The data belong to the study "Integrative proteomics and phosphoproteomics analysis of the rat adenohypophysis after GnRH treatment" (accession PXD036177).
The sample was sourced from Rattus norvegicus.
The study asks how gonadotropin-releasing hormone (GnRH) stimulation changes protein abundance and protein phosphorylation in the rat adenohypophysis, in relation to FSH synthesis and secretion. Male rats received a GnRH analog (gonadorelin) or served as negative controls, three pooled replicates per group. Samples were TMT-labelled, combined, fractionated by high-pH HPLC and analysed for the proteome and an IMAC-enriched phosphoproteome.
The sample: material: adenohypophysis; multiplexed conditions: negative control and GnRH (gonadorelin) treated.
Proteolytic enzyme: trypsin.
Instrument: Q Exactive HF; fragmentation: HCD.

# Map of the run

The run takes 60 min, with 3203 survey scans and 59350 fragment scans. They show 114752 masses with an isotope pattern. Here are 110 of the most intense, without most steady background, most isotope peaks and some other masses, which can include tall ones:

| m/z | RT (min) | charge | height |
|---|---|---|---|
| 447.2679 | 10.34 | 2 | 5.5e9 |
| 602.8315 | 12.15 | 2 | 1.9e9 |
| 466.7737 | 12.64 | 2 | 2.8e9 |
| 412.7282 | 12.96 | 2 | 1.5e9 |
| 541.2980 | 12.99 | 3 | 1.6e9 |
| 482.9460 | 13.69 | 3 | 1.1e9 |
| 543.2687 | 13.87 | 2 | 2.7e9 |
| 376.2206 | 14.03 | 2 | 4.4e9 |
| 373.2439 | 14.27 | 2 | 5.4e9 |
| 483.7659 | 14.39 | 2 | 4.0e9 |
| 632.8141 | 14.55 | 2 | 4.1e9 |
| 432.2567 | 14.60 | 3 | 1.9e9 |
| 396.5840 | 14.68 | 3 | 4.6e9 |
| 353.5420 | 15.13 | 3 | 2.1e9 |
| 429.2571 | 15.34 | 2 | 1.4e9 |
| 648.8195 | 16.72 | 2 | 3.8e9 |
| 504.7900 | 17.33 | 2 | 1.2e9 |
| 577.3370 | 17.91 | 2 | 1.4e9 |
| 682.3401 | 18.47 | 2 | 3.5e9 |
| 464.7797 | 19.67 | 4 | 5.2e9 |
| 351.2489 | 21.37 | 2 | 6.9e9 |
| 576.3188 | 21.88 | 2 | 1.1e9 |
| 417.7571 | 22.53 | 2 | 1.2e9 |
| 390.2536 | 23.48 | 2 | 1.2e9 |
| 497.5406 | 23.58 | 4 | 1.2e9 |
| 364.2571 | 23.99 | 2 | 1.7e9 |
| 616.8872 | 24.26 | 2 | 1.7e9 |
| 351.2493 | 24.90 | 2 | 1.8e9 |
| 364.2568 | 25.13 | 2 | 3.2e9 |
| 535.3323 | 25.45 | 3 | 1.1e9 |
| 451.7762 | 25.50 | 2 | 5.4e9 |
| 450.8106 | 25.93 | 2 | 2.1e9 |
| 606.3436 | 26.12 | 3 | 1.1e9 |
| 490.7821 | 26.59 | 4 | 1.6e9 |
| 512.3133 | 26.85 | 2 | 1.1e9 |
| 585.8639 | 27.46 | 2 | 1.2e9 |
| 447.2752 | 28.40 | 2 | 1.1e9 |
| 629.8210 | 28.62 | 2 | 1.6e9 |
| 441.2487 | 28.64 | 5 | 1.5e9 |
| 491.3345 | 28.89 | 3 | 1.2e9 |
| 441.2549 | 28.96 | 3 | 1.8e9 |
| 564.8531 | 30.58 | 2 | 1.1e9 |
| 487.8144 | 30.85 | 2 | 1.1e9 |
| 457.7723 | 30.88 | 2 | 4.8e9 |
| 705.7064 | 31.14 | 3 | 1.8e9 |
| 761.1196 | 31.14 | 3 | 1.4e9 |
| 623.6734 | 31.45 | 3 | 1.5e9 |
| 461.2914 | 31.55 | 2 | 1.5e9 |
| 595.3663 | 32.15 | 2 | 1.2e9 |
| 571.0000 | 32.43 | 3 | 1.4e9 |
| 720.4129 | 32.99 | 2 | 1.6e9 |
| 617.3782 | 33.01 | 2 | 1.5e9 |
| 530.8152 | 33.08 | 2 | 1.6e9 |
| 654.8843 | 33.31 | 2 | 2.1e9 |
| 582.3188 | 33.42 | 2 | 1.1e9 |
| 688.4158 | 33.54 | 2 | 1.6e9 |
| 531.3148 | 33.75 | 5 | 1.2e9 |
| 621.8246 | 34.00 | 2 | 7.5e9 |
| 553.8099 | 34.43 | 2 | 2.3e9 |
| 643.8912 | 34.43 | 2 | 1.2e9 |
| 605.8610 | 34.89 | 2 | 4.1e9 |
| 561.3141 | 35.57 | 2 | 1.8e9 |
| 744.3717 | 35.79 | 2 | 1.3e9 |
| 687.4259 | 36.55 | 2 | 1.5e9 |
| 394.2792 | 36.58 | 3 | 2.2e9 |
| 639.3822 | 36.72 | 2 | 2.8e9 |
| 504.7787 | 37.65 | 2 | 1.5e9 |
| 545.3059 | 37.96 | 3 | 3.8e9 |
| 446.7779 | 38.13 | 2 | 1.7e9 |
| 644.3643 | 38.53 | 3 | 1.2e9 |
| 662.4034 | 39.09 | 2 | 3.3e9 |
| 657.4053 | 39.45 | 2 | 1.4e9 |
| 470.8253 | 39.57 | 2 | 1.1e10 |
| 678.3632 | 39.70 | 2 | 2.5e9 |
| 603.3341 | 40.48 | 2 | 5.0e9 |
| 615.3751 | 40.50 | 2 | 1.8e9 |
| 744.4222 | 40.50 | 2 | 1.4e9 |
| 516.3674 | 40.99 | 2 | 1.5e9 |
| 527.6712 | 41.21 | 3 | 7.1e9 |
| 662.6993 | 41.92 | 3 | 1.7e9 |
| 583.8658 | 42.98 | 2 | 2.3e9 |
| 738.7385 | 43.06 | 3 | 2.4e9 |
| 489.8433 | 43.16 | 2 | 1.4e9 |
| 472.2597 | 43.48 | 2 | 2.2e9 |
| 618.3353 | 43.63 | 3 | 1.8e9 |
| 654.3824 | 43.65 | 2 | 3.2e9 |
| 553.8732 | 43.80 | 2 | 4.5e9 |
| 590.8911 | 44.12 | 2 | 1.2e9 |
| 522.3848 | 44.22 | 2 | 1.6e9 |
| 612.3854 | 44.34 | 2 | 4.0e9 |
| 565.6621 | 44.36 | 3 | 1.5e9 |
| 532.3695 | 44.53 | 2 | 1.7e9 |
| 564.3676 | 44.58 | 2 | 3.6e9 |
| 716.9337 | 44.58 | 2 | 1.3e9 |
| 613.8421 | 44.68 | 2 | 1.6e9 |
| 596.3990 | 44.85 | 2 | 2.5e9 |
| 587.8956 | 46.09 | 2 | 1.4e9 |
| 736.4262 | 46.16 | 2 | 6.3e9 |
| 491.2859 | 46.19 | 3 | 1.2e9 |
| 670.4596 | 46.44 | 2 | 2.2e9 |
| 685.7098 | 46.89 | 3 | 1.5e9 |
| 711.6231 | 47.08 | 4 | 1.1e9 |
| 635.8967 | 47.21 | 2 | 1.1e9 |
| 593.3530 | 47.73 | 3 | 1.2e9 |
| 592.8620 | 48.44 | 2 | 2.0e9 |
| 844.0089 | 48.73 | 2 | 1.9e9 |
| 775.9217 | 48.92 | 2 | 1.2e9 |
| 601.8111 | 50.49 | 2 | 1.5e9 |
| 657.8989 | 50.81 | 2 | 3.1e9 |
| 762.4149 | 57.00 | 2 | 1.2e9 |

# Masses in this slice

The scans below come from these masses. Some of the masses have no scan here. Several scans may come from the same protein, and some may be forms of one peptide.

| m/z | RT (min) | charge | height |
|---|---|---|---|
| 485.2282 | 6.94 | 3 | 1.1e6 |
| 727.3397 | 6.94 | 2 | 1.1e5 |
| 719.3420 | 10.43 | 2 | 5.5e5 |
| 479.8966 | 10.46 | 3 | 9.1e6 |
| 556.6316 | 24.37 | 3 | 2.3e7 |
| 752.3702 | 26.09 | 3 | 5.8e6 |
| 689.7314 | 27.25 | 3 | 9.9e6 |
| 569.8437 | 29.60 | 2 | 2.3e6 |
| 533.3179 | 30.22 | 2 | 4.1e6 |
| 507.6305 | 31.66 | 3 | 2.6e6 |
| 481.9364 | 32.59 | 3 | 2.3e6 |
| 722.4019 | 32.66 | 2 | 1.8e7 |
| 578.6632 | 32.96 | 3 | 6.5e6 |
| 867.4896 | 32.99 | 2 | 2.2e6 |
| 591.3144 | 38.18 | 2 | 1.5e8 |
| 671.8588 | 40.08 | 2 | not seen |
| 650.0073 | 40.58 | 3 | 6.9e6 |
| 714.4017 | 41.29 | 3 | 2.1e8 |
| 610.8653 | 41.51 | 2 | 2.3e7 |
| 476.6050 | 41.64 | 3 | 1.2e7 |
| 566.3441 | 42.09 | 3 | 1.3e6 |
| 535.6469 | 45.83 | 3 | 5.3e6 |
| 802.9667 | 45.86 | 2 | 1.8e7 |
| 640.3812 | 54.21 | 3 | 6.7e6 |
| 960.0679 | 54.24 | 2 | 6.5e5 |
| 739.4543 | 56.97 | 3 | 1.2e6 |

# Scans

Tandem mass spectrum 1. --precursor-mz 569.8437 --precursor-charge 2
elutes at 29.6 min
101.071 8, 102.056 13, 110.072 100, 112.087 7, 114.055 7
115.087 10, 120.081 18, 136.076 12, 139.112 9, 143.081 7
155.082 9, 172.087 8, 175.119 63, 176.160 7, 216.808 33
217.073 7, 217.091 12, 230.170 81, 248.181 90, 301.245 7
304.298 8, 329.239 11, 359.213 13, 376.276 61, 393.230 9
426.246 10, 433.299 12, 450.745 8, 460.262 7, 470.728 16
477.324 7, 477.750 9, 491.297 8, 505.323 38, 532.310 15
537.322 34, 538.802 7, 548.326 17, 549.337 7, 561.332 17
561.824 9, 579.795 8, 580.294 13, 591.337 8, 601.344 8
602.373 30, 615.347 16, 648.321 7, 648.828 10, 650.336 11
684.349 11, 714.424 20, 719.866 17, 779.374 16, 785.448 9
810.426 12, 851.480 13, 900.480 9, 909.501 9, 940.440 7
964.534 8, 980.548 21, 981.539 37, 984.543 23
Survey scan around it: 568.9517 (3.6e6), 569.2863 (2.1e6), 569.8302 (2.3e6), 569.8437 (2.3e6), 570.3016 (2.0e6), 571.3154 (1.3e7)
Interpretation: [TMT6plex]-EEILHLR
Estimated probability: 90%
Close rivals: nothing close
From: Huntingtin-associated protein 1 (Hap1, P54256)
Marked peaks: 102.06 Imm-E | 110.07 Imm-H | 112.09 Imm-R-NH3 | 175.12 y1 | 230.17 cleaved tag | 359.21 b1 | 426.25 b5(2+) | 460.26 a2 | 561.33 precursor-NH3(2+) | 601.34 b3 | 714.42 b4 | 851.48 b5

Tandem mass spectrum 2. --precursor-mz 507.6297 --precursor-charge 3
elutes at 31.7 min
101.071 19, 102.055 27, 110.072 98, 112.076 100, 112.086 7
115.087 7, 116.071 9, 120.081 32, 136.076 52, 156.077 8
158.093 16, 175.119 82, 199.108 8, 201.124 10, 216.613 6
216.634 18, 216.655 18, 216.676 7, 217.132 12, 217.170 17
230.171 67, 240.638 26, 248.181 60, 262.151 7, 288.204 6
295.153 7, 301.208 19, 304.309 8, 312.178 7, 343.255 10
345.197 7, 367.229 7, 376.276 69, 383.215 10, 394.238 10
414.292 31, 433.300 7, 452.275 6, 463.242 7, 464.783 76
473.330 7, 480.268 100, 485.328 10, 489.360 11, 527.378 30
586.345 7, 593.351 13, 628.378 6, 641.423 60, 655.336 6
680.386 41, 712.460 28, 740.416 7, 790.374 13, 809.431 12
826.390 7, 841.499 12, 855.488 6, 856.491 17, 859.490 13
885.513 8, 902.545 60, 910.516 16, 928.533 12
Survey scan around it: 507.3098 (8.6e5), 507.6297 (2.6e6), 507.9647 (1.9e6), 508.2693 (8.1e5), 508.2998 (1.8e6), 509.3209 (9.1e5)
Interpretation: [TMT6plex]-ALLNAESLPAHR
Estimated probability: 99%
Close rivals: nothing close
From: Exonuclease 3'-5' domain-containing protein 2 (Exd2, B2GUW4)
Marked peaks: 102.06 Imm-E | 110.07 Imm-H | 112.09 Imm-R-NH3 | 158.09 y1-NH3 | 175.12 y1 | 201.12 int(SL) | 230.17 cleaved tag | 240.64 y4(2+) | 295.15 y2-NH3 | 301.21 b1 | 312.18 y2 | 383.22 y3 | 414.29 b2 | 463.24 y4-NH3 | 480.27 y4 | 527.38 b3 | 593.35 y5 | 641.42 b4 | 680.39 y6 | 712.46 b5 | 809.43 y7 | 841.50 b6 | 910.52 b7-H2O | 928.53 b7

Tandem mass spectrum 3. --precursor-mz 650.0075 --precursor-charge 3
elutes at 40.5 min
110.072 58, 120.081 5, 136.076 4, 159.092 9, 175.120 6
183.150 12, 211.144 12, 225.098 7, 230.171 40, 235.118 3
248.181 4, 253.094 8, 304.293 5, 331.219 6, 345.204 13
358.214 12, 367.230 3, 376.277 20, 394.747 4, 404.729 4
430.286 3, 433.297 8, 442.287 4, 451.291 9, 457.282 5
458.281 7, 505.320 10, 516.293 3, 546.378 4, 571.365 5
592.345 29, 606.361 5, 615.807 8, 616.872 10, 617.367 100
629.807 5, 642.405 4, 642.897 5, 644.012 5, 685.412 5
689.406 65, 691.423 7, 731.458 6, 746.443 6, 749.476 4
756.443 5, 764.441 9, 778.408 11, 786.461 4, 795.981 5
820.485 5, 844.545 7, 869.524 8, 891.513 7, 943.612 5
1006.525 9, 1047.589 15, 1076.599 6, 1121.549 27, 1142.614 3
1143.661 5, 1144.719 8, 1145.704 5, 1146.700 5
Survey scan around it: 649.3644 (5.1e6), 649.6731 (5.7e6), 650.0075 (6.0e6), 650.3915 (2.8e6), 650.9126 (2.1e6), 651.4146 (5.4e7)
Interpretation: [TMT6plex]-FSQWLDDHPSEK[TMT6plex] as its M+1 isotope
Estimated probability: 99%
Close rivals: nothing close
From: Conserved oligomeric Golgi complex subunit 5 (rCG_61786, A6HB54)
Marked peaks: 110.07 Imm-H | 120.08 Imm-F | 159.09 Imm-W | 230.17 cleaved tag | 345.20 y4(2+) | 376.28 y1 | 404.73 y5-H2O(2+) | 505.32 y2 | 592.35 y3 | 629.81 b8(2+) | 689.41 y4 | 778.41 b4 | 1006.53 b6 | 1121.55 b7

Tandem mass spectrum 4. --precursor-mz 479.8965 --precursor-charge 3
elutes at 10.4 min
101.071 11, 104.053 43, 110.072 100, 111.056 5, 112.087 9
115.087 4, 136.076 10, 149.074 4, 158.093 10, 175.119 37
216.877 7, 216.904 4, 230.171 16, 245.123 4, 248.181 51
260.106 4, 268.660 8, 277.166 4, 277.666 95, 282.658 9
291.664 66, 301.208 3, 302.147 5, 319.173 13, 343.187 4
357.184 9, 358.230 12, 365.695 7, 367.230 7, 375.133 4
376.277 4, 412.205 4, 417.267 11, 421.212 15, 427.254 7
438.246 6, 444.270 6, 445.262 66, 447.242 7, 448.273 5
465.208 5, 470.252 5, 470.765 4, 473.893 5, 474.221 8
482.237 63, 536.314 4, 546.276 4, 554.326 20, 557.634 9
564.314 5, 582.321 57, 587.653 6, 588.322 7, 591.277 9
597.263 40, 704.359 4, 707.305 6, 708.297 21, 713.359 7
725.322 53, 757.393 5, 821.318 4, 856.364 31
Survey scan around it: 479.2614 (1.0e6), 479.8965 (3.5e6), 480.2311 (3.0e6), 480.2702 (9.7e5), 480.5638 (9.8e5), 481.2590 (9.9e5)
Interpretation: [TMT6plex]-AGSHMQDYGSR
Estimated probability: 99%
Close rivals: nothing close
From: Huntingtin-associated protein 1 (Hap1, P54256)
Marked peaks: 101.07 Imm-Q | 104.05 Imm-M | 110.07 Imm-H | 112.09 Imm-R-NH3 | 136.08 Imm-Y | 158.09 y1-NH3 | 175.12 y1 | 230.17 cleaved tag | 245.12 y2-NH3 | 260.11 int(MQ) | 282.66 b4-H2O(2+) | 291.66 b4(2+) | 301.21 b1 | 302.15 y3-NH3 | 319.17 y3 | 357.18 b5(2+) | 358.23 b2 | 375.13 int(MQD) | 412.21 b6-H2O(2+) | 417.27 a3 | 421.21 b6(2+) | 427.25 b3-H2O | 445.26 b3 | 465.21 y4-NH3 | 473.89 precursor-H2O(3+) | 474.22 precursor-NH3(3+) | 482.24 y4 | 554.33 a4 | 564.31 b4-H2O | 582.32 b4 | 597.26 y5 | 707.31 y6-H2O | 708.30 y6-NH3 | 713.36 b5 | 725.32 y6 | 856.36 y7

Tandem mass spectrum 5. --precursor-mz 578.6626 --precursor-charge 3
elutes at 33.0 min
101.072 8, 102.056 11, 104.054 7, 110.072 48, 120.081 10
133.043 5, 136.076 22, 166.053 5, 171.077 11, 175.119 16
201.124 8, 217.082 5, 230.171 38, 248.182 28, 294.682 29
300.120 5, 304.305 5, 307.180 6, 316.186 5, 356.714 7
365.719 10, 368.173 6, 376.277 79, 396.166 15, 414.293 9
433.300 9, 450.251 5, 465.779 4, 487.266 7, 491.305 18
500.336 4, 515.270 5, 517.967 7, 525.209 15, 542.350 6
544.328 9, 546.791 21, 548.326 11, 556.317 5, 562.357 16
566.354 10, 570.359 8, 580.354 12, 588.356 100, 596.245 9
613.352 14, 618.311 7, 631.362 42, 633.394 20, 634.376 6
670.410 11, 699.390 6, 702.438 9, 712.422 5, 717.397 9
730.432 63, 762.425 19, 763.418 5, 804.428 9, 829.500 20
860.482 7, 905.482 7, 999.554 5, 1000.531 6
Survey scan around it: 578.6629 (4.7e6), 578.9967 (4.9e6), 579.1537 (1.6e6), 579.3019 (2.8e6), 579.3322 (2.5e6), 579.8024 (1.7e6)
Interpretation: [TMT6plex]-SLNSVVTSEPDK[TMT6plex]
Estimated probability: 99%
Close rivals: nothing close
From: Copper-transporting ATPase 1 (Atp7a, P70705)
Marked peaks: 102.06 Imm-E | 201.12 int(VT) | 217.08 int(SE) | 230.17 cleaved tag | 294.68 y3(2+) | 376.28 y1 | 491.31 y2 | 544.33 b3 | 588.36 y3 | 613.35 b4-H2O | 631.36 b4 | 699.39 y4-H2O | 702.44 a5 | 712.42 b5-H2O | 717.40 y4 | 730.43 b5 | 804.43 y5 | 829.50 b6 | 905.48 y6

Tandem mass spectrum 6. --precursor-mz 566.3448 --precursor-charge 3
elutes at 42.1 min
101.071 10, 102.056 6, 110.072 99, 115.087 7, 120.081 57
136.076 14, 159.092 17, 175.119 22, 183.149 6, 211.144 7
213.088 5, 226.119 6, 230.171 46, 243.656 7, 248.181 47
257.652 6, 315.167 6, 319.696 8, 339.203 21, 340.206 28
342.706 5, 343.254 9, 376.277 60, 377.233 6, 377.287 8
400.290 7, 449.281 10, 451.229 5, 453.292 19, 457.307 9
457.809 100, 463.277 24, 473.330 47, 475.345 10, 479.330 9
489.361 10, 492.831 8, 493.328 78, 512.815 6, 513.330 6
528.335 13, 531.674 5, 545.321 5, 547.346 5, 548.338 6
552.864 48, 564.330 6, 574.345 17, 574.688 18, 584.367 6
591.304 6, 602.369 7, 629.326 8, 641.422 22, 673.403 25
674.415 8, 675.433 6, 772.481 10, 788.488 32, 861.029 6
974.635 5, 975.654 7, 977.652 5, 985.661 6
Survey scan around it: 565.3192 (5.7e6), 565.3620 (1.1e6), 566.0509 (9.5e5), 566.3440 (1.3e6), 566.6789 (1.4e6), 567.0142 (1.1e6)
Interpretation: [TMT6plex]-VAQIFHVAEPK[TMT6plex]
Estimated probability: 99%
Close rivals: nothing close
From: Hermansky-Pudlak syndrome 3 protein homolog (Hps3, A0A8I5ZU61)
Marked peaks: 101.07 Imm-Q | 102.06 Imm-E | 110.07 Imm-H | 120.08 Imm-F | 230.17 cleaved tag | 376.28 y1 | 463.28 b6(2+) | 473.33 y2 | 512.82 b7(2+) | 528.34 b3 | 548.34 b8(2+) | 584.37 y3-H2O | 602.37 y3 | 641.42 b4 | 673.40 y4 | 772.48 y5 | 788.49 b5

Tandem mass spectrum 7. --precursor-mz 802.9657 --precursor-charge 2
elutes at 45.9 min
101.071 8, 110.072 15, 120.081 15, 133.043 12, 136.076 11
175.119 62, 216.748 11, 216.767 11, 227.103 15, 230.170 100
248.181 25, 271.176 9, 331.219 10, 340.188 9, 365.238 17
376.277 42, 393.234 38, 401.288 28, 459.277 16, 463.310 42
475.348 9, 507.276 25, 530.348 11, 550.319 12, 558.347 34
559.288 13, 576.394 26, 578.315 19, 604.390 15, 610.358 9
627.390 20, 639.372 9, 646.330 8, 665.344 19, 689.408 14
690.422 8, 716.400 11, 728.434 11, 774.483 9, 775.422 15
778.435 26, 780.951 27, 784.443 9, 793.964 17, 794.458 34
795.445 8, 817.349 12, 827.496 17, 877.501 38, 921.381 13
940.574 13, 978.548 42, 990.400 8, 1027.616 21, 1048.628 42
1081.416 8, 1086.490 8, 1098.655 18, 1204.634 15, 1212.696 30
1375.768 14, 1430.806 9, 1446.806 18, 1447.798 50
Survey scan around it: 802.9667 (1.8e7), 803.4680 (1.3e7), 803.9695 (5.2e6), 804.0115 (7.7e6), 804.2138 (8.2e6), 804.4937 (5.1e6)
Interpretation: [TMT6plex]-YNASLVTPEILR
Estimated probability: 99%
Close rivals: nothing close
From: Copper-transporting ATPase 1 (Atp7a, P70705)
Marked peaks: 136.08 Imm-Y | 175.12 y1 | 227.10 int(PE) | 230.17 cleaved tag | 271.18 y2-NH3 | 340.19 int(PEI) | 365.24 a1 | 393.23 b1 | 401.29 y3 | 507.28 b2 | 550.32 a3 | 578.32 b3 | 610.36 y5-NH3 | 627.39 y5 | 665.34 b4 | 728.43 y6 | 778.44 b5 | 793.96 precursor-H2O(2+) | 794.46 precursor-NH3(2+) | 827.50 y7 | 877.50 b6 | 940.57 y8 | 978.55 b7 | 1027.62 y9 | 1098.66 y10 | 1204.63 b9 | 1212.70 y11 | 1430.81 b11

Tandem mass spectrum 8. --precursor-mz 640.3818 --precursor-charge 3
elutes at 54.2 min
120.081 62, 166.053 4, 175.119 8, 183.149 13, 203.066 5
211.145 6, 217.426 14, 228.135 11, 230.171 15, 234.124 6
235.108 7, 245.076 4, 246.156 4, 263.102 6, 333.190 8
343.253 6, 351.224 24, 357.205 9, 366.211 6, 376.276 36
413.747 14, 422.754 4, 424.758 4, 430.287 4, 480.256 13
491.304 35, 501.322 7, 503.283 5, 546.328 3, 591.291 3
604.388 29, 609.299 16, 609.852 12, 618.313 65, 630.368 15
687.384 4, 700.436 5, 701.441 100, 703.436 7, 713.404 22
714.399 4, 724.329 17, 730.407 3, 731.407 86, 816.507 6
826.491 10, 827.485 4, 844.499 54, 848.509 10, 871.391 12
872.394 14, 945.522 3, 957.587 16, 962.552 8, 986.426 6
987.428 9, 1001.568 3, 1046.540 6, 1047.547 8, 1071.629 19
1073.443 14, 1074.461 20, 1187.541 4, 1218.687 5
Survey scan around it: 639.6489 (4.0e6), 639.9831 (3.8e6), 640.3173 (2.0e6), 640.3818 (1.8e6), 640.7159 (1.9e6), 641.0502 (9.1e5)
Interpretation: [TMT6plex]-SLAETLLNFPLDK[TMT6plex]
Estimated probability: 99%
Close rivals: nothing close
From: Exonuclease 3'-5' domain-containing protein 2 (Exd2, B2GUW4)
Marked peaks: 120.08 Imm-F | 183.15 int(PL-CO) | 211.15 int(PL) | 228.14 int(LN) | 230.17 cleaved tag | 246.16 y2(2+) | 351.22 y4(2+) | 376.28 y1 | 424.76 y5(2+) | 430.29 b2 | 491.30 y2 | 501.32 b3 | 604.39 y3 | 630.37 b4 | 701.44 y4 | 713.40 b5-H2O | 816.51 a6 | 826.49 b6-H2O | 844.50 b6 | 848.51 y5 | 945.52 y6-NH3 | 957.59 b7 | 962.55 y6 | 1071.63 b8 | 1218.69 b9
Further peaks fit a co-eluting peptide: [TMT6plex]-IC[Carbamidomethyl]DLLSDFDEFSAR (3+), giving 175.12 y1 | 333.19 y3 | 480.26 y4 | 503.28 b2 | 609.30 y5 | 618.31 b3 | 724.33 y6 | 871.39 y7 | 986.43 y8 | 1046.54 b7

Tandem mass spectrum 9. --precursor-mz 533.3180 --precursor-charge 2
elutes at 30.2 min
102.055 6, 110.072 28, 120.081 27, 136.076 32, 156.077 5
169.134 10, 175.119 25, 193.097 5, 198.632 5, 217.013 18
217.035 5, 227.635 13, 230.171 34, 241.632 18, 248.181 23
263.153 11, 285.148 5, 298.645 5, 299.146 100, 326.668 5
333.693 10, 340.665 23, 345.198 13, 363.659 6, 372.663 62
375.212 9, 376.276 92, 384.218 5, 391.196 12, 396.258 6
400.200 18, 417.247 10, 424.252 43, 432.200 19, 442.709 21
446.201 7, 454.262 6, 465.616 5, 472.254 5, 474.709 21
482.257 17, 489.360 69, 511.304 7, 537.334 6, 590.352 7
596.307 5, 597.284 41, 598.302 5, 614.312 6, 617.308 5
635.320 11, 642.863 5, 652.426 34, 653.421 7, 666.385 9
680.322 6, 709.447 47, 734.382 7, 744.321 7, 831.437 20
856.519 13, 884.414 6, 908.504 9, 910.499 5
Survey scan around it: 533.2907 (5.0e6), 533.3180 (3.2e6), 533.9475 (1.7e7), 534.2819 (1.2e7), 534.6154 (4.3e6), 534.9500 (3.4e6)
Interpretation: [TMT6plex]-AAFAITSR
Estimated probability: 90%
Close rivals: nothing close
From: B-TFIID TATA-box binding protein associated factor 1 (Btaf1, F1LW16)
Marked peaks: 120.08 Imm-F | 175.12 y1 | 230.17 cleaved tag | 590.35 b4

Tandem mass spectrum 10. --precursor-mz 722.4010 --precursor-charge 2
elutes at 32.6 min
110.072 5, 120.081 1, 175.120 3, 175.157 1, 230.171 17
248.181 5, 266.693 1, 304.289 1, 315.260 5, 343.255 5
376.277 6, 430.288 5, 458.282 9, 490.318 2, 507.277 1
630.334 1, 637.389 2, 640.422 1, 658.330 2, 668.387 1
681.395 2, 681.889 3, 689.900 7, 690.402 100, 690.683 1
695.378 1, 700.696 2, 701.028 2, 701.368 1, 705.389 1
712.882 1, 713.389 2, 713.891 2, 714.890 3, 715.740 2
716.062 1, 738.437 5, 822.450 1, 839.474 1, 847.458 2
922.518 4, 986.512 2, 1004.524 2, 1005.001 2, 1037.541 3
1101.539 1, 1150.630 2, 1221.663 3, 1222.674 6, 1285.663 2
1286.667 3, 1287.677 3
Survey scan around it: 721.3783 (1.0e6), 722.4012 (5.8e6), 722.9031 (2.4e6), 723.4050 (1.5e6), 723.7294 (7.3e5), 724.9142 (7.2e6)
Interpretation: [TMT6plex]-IDM[Oxidation]TTFNK[TMT6plex]
Estimated probability: 99%
Close rivals: nothing close
From: Protein delta homolog 1 (Dlk1, O70534)
Marked peaks: 120.08 Imm-F | 230.17 cleaved tag | 315.26 a1 | 343.26 b1 | 376.28 y1 | 430.29 a2 | 458.28 b2 | 490.32 y2 | 637.39 y3 | 690.40 precursor-CH4SO(2+) | 713.39 precursor-H2O(2+) | 713.89 precursor-NH3(2+) | 738.44 y4 | 822.45 y5-NH3 | 922.52 y6-CH4SO | 986.51 y6 | 1004.52 b7-CH4SO | 1037.54 y7-CH4SO | 1101.54 y7

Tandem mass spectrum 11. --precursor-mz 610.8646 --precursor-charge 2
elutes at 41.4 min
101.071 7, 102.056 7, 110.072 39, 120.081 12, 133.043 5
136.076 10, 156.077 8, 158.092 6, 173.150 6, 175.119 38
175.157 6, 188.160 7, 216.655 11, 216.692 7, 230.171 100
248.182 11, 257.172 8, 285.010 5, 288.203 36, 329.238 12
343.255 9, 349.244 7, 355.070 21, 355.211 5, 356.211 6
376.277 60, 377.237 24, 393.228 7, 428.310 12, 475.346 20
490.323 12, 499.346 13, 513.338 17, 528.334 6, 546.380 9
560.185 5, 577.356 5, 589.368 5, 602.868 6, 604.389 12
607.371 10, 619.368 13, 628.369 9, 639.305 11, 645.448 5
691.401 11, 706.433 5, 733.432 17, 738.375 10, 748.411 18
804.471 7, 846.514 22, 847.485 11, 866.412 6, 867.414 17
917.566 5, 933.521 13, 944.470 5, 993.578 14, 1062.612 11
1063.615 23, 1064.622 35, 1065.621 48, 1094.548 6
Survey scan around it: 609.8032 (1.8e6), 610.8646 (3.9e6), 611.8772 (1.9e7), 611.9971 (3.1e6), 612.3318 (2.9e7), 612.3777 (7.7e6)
Interpretation: unknown

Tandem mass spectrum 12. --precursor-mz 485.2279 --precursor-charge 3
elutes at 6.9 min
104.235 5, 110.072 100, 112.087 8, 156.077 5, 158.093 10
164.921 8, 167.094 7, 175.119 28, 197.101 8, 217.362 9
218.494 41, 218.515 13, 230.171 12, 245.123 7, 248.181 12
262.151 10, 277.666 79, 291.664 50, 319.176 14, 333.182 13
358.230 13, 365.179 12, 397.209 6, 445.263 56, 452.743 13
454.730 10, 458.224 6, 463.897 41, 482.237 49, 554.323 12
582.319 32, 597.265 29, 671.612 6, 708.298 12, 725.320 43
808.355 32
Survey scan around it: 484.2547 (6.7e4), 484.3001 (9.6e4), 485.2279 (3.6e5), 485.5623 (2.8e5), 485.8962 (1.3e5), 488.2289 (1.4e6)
Compared with scan 4, this peptide measures about 15.99 Da heavier. The peaks in common include scan 4's b3, b4, b4(2+), y1, y3, y4, y5 and y6. Moved by the same mass, divided by the ion's charge: that scan's b5(2+) to 365.18.
Interpretation: [TMT6plex]-AGSHM[Oxidation]QDYGSR
Estimated probability: 99%
Close rivals: nothing close
From: Huntingtin-associated protein 1 (Hap1, P54256)
Marked peaks: 110.07 Imm-H | 112.09 Imm-R-NH3 | 158.09 y1-NH3 | 175.12 y1 | 230.17 cleaved tag | 245.12 y2-NH3 | 262.15 y2 | 291.66 b4(2+) | 319.18 y3 | 358.23 b2 | 365.18 b5(2+) | 445.26 b3 | 463.90 precursor-CH4SO(3+) | 482.24 y4 | 554.32 a4 | 582.32 b4 | 597.27 y5 | 708.30 y6-NH3 | 725.32 y6 | 808.36 y7-CH4SO

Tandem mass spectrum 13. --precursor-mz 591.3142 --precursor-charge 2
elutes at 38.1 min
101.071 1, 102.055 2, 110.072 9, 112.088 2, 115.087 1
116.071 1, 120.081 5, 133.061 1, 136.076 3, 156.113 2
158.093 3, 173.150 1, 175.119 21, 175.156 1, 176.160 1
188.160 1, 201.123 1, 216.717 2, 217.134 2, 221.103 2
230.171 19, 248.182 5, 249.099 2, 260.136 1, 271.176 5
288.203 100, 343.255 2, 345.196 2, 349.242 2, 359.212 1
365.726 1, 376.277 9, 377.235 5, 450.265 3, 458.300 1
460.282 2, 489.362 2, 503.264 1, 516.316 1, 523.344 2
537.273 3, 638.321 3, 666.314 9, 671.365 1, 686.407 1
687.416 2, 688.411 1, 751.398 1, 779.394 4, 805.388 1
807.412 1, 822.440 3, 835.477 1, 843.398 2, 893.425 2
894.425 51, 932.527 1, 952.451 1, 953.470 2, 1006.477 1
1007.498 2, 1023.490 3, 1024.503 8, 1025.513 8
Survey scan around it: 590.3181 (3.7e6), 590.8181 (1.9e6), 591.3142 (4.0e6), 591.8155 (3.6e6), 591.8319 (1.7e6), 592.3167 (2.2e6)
Interpretation: [TMT6plex]-FC[Carbamidomethyl]EIDIR
Estimated probability: 95%
Close rivals: nothing close
From: Protein delta homolog 1 (Dlk1, O70534)
Marked peaks: 102.06 Imm-E | 112.09 Imm-R-NH3 | 120.08 Imm-F | 158.09 y1-NH3 | 175.12 y1 | 230.17 cleaved tag | 271.18 y2-NH3 | 288.20 y2 | 349.24 a1 | 377.24 b1 | 516.32 y4 | 537.27 b2 | 638.32 a3 | 666.31 b3 | 751.40 a4 | 779.39 b4 | 805.39 y6 | 894.43 b5 | 1007.50 b6

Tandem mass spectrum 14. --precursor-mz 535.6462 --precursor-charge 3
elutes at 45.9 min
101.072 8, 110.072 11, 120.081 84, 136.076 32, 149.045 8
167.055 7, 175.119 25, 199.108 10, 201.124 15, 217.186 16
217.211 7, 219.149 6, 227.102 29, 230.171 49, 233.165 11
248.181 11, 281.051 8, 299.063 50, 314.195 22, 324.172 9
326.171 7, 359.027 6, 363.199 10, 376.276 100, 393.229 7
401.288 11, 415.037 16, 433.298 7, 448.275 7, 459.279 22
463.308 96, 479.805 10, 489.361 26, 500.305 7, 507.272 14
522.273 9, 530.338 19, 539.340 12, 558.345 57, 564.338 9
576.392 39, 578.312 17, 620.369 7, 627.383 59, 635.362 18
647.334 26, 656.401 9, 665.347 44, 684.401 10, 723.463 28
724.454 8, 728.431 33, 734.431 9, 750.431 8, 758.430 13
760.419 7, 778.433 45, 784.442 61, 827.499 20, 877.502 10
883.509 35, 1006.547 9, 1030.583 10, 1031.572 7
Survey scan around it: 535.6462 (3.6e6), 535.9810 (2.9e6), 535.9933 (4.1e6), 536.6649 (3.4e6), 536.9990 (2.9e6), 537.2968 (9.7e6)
Same neutral mass as scan 7, at another charge and at about the same time. Shared peaks include that scan's b4, b5, b6, y1, y3, y5, y6 and y7.
Interpretation: [TMT6plex]-YNASLVTPEILR
Estimated probability: 99%
Close rivals: nothing close
From: Copper-transporting ATPase 1 (Atp7a, P70705)
Marked peaks: 136.08 Imm-Y | 175.12 y1 | 230.17 cleaved tag | 314.20 y5(2+) | 393.23 b1 | 401.29 y3 | 507.27 b2 | 530.34 y4 | 578.31 b3 | 627.38 y5 | 647.33 b4-H2O | 665.35 b4 | 728.43 y6 | 750.43 a5 | 760.42 b5-H2O | 778.43 b5 | 827.50 y7 | 877.50 b6

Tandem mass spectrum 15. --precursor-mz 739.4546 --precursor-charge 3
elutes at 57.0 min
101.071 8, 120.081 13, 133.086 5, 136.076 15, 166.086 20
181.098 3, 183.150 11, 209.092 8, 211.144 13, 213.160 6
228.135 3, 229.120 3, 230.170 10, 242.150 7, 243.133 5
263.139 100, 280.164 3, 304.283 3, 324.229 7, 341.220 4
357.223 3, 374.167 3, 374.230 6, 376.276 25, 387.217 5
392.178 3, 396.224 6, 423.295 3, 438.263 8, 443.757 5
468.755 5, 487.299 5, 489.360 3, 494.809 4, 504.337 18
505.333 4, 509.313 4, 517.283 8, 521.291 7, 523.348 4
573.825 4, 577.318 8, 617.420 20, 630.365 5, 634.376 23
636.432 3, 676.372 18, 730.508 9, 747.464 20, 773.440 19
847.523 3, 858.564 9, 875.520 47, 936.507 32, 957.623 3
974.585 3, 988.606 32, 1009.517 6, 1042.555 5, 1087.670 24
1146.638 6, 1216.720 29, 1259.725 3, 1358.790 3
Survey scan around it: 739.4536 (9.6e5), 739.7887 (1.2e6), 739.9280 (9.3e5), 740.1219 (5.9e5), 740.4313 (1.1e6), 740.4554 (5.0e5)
Interpretation: [TMT6plex]-EFAPVYPILVQLLQK[TMT6plex]
Estimated probability: 99%
Close rivals: nothing close
From: Conserved oligomeric Golgi complex subunit 5 (rCG_61786, A6HB54)
Marked peaks: 101.07 Imm-Q | 120.08 Imm-F | 136.08 Imm-Y | 230.17 cleaved tag | 324.23 int(PIL) | 341.22 int(LVQ) | 376.28 y1 | 423.30 int(PILV) | 504.34 y2 | 577.32 b3 | 617.42 y3 | 730.51 y4 | 773.44 b5 | 847.52 y13-NH3(2+) | 858.56 y5 | 936.51 b6 | 957.62 y6 | 1146.64 b8 | 1259.73 b9 | 1358.79 b10

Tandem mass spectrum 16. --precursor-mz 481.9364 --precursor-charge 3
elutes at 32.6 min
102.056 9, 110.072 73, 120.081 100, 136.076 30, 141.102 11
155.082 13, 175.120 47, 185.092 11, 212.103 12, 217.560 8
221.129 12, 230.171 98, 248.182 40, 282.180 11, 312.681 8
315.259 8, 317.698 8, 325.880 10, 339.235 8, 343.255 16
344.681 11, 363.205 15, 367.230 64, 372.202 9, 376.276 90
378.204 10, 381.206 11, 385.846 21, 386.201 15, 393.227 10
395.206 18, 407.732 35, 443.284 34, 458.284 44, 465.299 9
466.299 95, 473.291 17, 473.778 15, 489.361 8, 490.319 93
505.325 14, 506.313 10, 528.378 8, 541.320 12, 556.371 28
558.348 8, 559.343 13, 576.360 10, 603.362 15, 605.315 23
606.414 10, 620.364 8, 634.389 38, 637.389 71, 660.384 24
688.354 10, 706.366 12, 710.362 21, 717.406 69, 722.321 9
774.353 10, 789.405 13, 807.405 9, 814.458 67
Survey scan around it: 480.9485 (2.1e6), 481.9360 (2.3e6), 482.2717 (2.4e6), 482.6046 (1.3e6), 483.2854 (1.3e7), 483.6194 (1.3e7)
The same neutral mass as scan 10, in a different charge state and at about the same time. Shared peaks include that scan's b1, b2, y1, y2 and y3.
Interpretation: [TMT6plex]-IDM[Oxidation]TTFNK[TMT6plex]
Estimated probability: 99%
Close rivals: nothing close
From: Protein delta homolog 1 (Dlk1, O70534)
Marked peaks: 120.08 Imm-F | 230.17 cleaved tag | 315.26 a1 | 343.26 b1 | 376.28 y1 | 458.28 b2 | 473.29 y2-NH3 | 490.32 y2 | 541.32 b3-CH4SO | 605.32 b3 | 620.36 y3-NH3 | 637.39 y3 | 688.35 b4-H2O | 706.37 b4 | 789.41 b5-H2O | 807.41 b5

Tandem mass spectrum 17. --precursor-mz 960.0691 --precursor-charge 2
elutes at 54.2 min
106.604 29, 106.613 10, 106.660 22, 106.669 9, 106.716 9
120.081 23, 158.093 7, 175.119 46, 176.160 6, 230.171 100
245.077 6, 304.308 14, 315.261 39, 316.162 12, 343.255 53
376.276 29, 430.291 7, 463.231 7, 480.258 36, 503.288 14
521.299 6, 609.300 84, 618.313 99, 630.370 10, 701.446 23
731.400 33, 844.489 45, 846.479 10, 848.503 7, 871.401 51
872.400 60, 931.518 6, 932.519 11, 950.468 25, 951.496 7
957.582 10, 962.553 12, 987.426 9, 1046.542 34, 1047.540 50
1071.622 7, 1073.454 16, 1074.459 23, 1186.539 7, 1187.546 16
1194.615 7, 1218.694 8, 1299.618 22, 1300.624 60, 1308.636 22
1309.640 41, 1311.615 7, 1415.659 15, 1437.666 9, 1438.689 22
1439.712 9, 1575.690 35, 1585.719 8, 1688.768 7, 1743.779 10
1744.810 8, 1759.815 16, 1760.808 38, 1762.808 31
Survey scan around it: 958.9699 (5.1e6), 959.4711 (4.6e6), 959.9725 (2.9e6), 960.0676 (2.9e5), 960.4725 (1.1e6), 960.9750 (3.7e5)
Same neutral mass as scan 8, in a different charge state and at about the same time. Recurring here: that scan's b6, b7, b8, b9, y1, y4, y5 and y6.
Interpretation: [TMT6plex]-SLAETLLNFPLDK[TMT6plex]
Estimated probability: 80%
Close rivals: [TMT6plex]-LSAETLLNFPLDK[TMT6plex], probability 5%
These differ by one swap of neighbours.
From: Exonuclease 3'-5' domain-containing protein 2 (Exd2, B2GUW4), if the peptide is right
Marked peaks under the best match: 120.08 Imm-F | 230.17 cleaved tag | 376.28 y1 | 430.29 b2 | 630.37 b4 | 701.45 y4 | 731.40 b5 | 844.49 b6 | 848.50 y5 | 957.58 b7 | 962.55 y6 | 1071.62 b8 | 1218.69 b9
Further peaks fit a co-eluting peptide: [TMT6plex]-IC[Carbamidomethyl]DLLSDFDEFSAR (2+), giving 175.12 y1 | 480.26 y4 | 503.29 b2 | 609.30 y5 | 618.31 b3 | 871.40 y7 | 931.52 b6 | 1046.54 b7 | 1073.45 y9 | 1186.54 y10 | 1299.62 y11 | 1308.64 b9

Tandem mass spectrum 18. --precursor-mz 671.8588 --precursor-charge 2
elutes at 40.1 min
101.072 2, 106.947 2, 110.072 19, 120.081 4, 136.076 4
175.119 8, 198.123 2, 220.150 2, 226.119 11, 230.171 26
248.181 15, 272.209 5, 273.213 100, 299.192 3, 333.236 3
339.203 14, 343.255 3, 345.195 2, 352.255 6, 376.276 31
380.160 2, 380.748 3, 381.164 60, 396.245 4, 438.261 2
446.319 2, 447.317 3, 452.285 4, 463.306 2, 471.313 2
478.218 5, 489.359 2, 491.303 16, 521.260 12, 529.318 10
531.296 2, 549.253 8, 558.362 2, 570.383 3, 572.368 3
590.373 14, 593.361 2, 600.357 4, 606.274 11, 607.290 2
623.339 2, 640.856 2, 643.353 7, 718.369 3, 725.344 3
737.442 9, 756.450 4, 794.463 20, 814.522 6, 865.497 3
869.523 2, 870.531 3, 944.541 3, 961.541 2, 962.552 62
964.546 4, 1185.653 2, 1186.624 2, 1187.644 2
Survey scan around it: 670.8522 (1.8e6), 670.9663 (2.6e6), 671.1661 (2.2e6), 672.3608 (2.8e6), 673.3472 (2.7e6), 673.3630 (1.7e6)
Interpretation: [TMT6plex]-C[Trioxidation]PAGFVDK[TMT6plex]
Estimated probability: 90%
Close rivals: nothing close
From: Protein delta homolog 1 (Dlk1, O70534)
Marked peaks: 120.08 Imm-F | 226.12 int(PAG) | 230.17 cleaved tag | 376.28 y1 | 381.16 b1 | 478.22 b2 | 491.30 y2 | 521.26 a3 | 549.25 b3 | 572.37 y3-H2O | 590.37 y3 | 606.27 b4 | 737.44 y4 | 794.46 y5 | 865.50 y6 | 944.54 y7-H2O | 962.55 y7

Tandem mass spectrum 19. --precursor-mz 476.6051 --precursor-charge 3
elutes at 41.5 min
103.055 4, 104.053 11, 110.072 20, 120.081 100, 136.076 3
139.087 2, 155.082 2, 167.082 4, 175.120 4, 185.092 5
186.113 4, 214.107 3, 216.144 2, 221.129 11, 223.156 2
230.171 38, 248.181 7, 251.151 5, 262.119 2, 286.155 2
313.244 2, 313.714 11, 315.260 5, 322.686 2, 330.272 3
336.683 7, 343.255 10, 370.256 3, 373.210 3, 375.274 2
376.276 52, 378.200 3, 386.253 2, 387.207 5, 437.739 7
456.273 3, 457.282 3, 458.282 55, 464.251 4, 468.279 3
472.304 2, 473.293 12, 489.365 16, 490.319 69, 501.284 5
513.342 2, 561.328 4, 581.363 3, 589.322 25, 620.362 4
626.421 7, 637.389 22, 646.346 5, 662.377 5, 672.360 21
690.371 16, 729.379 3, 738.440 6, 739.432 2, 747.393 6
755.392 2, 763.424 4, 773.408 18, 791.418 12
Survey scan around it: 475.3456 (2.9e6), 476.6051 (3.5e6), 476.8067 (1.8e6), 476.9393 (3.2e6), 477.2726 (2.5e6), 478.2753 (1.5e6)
Against scan 16, this peptide measures about 15.99 Da lighter. Recurring here: scan 16's b1, b2, y1, y2 and y3. Shifted by that mass: that scan's b3 to 589.32, b4 to 690.37, b5 to 791.42.
Interpretation: [TMT6plex]-IDMTTFNK[TMT6plex]
Estimated probability: 99%
Close rivals: nothing close
From: Protein delta homolog 1 (Dlk1, O70534)
Marked peaks: 104.05 Imm-M | 120.08 Imm-F | 230.17 cleaved tag | 262.12 int(FN) | 315.26 a1 | 343.26 b1 | 376.28 y1 | 458.28 b2 | 473.29 y2-NH3 | 490.32 y2 | 561.33 a3 | 589.32 b3 | 620.36 y3-NH3 | 637.39 y3 | 662.38 a4 | 672.36 b4-H2O | 690.37 b4 | 738.44 y4 | 763.42 a5 | 773.41 b5-H2O | 791.42 b5

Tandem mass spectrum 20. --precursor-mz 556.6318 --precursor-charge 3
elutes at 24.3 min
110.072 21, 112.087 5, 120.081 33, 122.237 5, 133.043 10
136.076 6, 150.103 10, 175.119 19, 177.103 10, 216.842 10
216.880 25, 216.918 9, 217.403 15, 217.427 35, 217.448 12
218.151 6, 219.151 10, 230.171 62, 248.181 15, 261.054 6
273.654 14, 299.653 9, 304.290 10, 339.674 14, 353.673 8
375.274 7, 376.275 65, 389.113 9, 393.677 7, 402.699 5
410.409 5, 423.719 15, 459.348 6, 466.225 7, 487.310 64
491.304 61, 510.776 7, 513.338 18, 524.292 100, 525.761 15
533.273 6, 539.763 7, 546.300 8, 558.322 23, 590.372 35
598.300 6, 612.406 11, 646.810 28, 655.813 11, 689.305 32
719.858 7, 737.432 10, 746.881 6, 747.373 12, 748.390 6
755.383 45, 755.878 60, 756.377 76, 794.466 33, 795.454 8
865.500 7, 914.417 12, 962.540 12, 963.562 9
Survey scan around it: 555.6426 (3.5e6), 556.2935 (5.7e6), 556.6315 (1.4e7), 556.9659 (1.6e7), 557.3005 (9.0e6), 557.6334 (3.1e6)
Against scan 18, the neutral mass is about 325.17 Da heavier. Recurring here: scan 18's y1, y2, y3, y4, y5, y6 and y7.
Interpretation: [TMT6plex]-C[Carbamidomethyl]RC[Carbamidomethyl]PAGFVDK[TMT6plex]
Estimated probability: 99%
Close rivals: nothing close
From: Protein delta homolog 1 (Dlk1, O70534)
Marked peaks: 112.09 Imm-R-NH3 | 120.08 Imm-F | 133.04 Imm-C(cam) | 230.17 cleaved tag | 273.65 b2(2+) | 353.67 b3(2+) | 376.28 y1 | 393.68 b4-NH3(2+) | 466.23 b6(2+) | 491.30 y2 | 539.76 b7(2+) | 546.30 b2 | 590.37 y3 | 646.81 b9(2+) | 689.31 b3-NH3 | 737.43 y4 | 794.47 y5 | 865.50 y6 | 914.42 b6-NH3 | 962.54 y7

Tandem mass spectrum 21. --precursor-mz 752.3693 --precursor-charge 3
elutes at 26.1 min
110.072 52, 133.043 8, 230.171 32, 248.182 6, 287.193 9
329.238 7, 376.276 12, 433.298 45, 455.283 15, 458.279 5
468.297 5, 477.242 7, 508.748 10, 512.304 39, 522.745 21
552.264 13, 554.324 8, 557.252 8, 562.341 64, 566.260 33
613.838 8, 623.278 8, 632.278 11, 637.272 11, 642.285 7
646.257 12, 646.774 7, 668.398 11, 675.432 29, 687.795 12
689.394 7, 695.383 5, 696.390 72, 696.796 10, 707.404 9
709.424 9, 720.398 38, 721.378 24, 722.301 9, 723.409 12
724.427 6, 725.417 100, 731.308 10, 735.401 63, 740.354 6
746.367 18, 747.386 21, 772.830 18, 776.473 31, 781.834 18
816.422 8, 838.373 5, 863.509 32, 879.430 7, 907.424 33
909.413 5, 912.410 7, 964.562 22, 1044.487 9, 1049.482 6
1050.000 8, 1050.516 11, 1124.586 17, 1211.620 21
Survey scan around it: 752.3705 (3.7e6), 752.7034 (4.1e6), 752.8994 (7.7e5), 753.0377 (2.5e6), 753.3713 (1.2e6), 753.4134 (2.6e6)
Interpretation: [TMT6plex]-VEGMTC[Carbamidomethyl]HSC[Carbamidomethyl]TSTIEGK[TMT6plex]
Estimated probability: 99%
Close rivals: nothing close
From: Copper-transporting ATPase 1 (Atp7a, P70705)
Marked peaks: 110.07 Imm-H | 133.04 Imm-C(cam) | 230.17 cleaved tag | 329.24 b1 | 376.28 y1 | 433.30 y2 | 458.28 b2 | 522.75 b7(2+) | 557.25 b8-H2O(2+) | 562.34 y3 | 566.26 b8(2+) | 637.27 b9-H2O(2+) | 675.43 y4 | 687.80 b10-H2O(2+) | 696.80 b10(2+) | 731.31 b11-H2O(2+) | 746.37 precursor-H2O(3+) | 747.39 b5 | 776.47 y5 | 781.83 b12-H2O(2+) | 838.37 b13-H2O(2+) | 863.51 y6 | 879.43 a6 | 907.42 b6 | 964.56 y7 | 1044.49 b7 | 1124.59 y8 | 1211.62 y9

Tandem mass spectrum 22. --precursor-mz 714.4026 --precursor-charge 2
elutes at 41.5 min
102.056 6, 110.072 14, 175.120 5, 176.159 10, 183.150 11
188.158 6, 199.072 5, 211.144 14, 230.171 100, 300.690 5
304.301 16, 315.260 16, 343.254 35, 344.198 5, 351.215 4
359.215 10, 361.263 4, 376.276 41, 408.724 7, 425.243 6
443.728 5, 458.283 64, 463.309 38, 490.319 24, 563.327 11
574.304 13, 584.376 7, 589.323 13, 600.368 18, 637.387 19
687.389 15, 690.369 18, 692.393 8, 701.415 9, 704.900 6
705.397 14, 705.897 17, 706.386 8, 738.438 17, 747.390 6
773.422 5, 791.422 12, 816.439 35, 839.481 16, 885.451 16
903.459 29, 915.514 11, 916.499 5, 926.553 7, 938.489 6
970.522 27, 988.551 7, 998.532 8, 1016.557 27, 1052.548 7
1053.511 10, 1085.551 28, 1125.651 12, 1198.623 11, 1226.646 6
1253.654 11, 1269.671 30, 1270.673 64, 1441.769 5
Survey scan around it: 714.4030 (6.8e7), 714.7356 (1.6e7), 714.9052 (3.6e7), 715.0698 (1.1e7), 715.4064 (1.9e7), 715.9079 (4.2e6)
The same neutral mass as scan 19, at another charge and at about the same time. The peaks in common include that scan's b2, b3, b4, b5, y1, y2, y3 and y4.
Interpretation: [TMT6plex]-IDMTTFNK[TMT6plex]
Estimated probability: 99%
Close rivals: nothing close
From: Protein delta homolog 1 (Dlk1, O70534)
Marked peaks: 230.17 cleaved tag | 315.26 a1 | 343.25 b1 | 376.28 y1 | 458.28 b2 | 490.32 y2 | 589.32 b3 | 637.39 y3 | 690.37 b4 | 705.40 precursor-H2O(2+) | 705.90 precursor-NH3(2+) | 738.44 y4 | 791.42 b5 | 839.48 y5 | 938.49 b6 | 970.52 y6 | 1085.55 y7
Further peaks fit a co-eluting peptide: [TMT6plex]-ETNLESLPLVDTHSK[TMT6plex] (3+), giving 463.31 y2 | 574.30 b3 | 600.37 y3 | 687.39 b4 | 701.42 y4 | 816.44 y5 | 903.46 b6 | 915.51 y6 | 1125.65 y8

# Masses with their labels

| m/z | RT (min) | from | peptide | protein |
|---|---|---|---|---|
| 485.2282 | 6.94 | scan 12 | [TMT6plex]-AGSHM[Oxidation]QDYGSR | Hap1 |
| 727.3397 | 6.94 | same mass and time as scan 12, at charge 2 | [TMT6plex]-AGSHM[Oxidation]QDYGSR | Hap1 |
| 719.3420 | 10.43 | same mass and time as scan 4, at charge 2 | [TMT6plex]-AGSHMQDYGSR | Hap1 |
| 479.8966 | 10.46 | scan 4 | [TMT6plex]-AGSHMQDYGSR | Hap1 |
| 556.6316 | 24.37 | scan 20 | [TMT6plex]-C[Carbamidomethyl]RC[Carbamidomethyl]PAGFVDK[TMT6plex] | Dlk1 |
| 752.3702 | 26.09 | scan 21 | [TMT6plex]-VEGMTC[Carbamidomethyl]HSC[Carbamidomethyl]TSTIEGK[TMT6plex] | Atp7a |
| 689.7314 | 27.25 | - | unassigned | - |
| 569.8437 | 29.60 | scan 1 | [TMT6plex]-EEILHLR | Hap1 |
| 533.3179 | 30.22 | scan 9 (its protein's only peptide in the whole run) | [TMT6plex]-AAFAITSR | Btaf1 (rests on one peptide) |
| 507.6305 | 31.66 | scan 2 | [TMT6plex]-ALLNAESLPAHR | Exd2 |
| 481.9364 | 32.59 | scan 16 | [TMT6plex]-IDM[Oxidation]TTFNK[TMT6plex] | Dlk1 |
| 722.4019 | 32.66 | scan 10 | [TMT6plex]-IDM[Oxidation]TTFNK[TMT6plex] | Dlk1 |
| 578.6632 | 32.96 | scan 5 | [TMT6plex]-SLNSVVTSEPDK[TMT6plex] | Atp7a |
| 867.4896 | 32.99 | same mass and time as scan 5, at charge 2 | [TMT6plex]-SLNSVVTSEPDK[TMT6plex] | Atp7a |
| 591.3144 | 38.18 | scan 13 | [TMT6plex]-FC[Carbamidomethyl]EIDIR | Dlk1 |
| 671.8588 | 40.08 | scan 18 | [TMT6plex]-C[Trioxidation]PAGFVDK[TMT6plex] | Dlk1 |
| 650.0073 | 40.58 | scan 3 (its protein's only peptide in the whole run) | [TMT6plex]-FSQWLDDHPSEK[TMT6plex] as its M+1 isotope | Conserved oligomeric Golgi complex subunit 5 (A6HB54) (rests on one peptide) |
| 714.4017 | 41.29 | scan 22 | [TMT6plex]-IDMTTFNK[TMT6plex] | Dlk1 |
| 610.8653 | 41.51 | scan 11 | unassigned | - |
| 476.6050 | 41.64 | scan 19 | [TMT6plex]-IDMTTFNK[TMT6plex] | Dlk1 |
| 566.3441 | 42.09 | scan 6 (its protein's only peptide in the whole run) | [TMT6plex]-VAQIFHVAEPK[TMT6plex] | Hps3 (rests on one peptide) |
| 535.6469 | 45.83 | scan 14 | [TMT6plex]-YNASLVTPEILR | Atp7a |
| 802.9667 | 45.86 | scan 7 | [TMT6plex]-YNASLVTPEILR | Atp7a |
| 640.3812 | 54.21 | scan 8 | [TMT6plex]-SLAETLLNFPLDK[TMT6plex] | Exd2 |
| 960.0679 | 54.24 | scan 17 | [TMT6plex]-SLAETLLNFPLDK[TMT6plex] (uncertain) | Exd2, if the peptide is right |
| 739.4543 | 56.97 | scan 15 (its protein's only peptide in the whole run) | [TMT6plex]-EFAPVYPILVQLLQK[TMT6plex] | Conserved oligomeric Golgi complex subunit 5 (A6HB54) (rests on one peptide) |

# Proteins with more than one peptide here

- Scans 1, 4 and 12: 2 peptides of Huntingtin-associated protein 1 (Hap1, P54256). These scans cover residues 194-200 and 379-389 of its 629 residues.
- Scans 2 and 8: 2 peptides of Exonuclease 3'-5' domain-containing protein 2 (Exd2, B2GUW4). These scans cover residues 236-248 and 535-546 of its 648 residues. Scan 17 may belong here too.
- Scans 3 and 15: 2 peptides of Conserved oligomeric Golgi complex subunit 5 (rCG_61786, A6HB54). These scans cover residues 699-710 and 734-748 of its 754 residues.
- Scans 5, 7, 14 and 21: 3 peptides of Copper-transporting ATPase 1 (Atp7a, P70705). These scans cover residues 177-192, 321-332 and 1465-1476 of its 1492 residues.
- Scans 10, 13, 16, 18, 19, 20 and 22: 4 peptides of Protein delta homolog 1 (Dlk1, O70534). These scans cover residues 84-90, 194-203 and 369-376 of its 383 residues.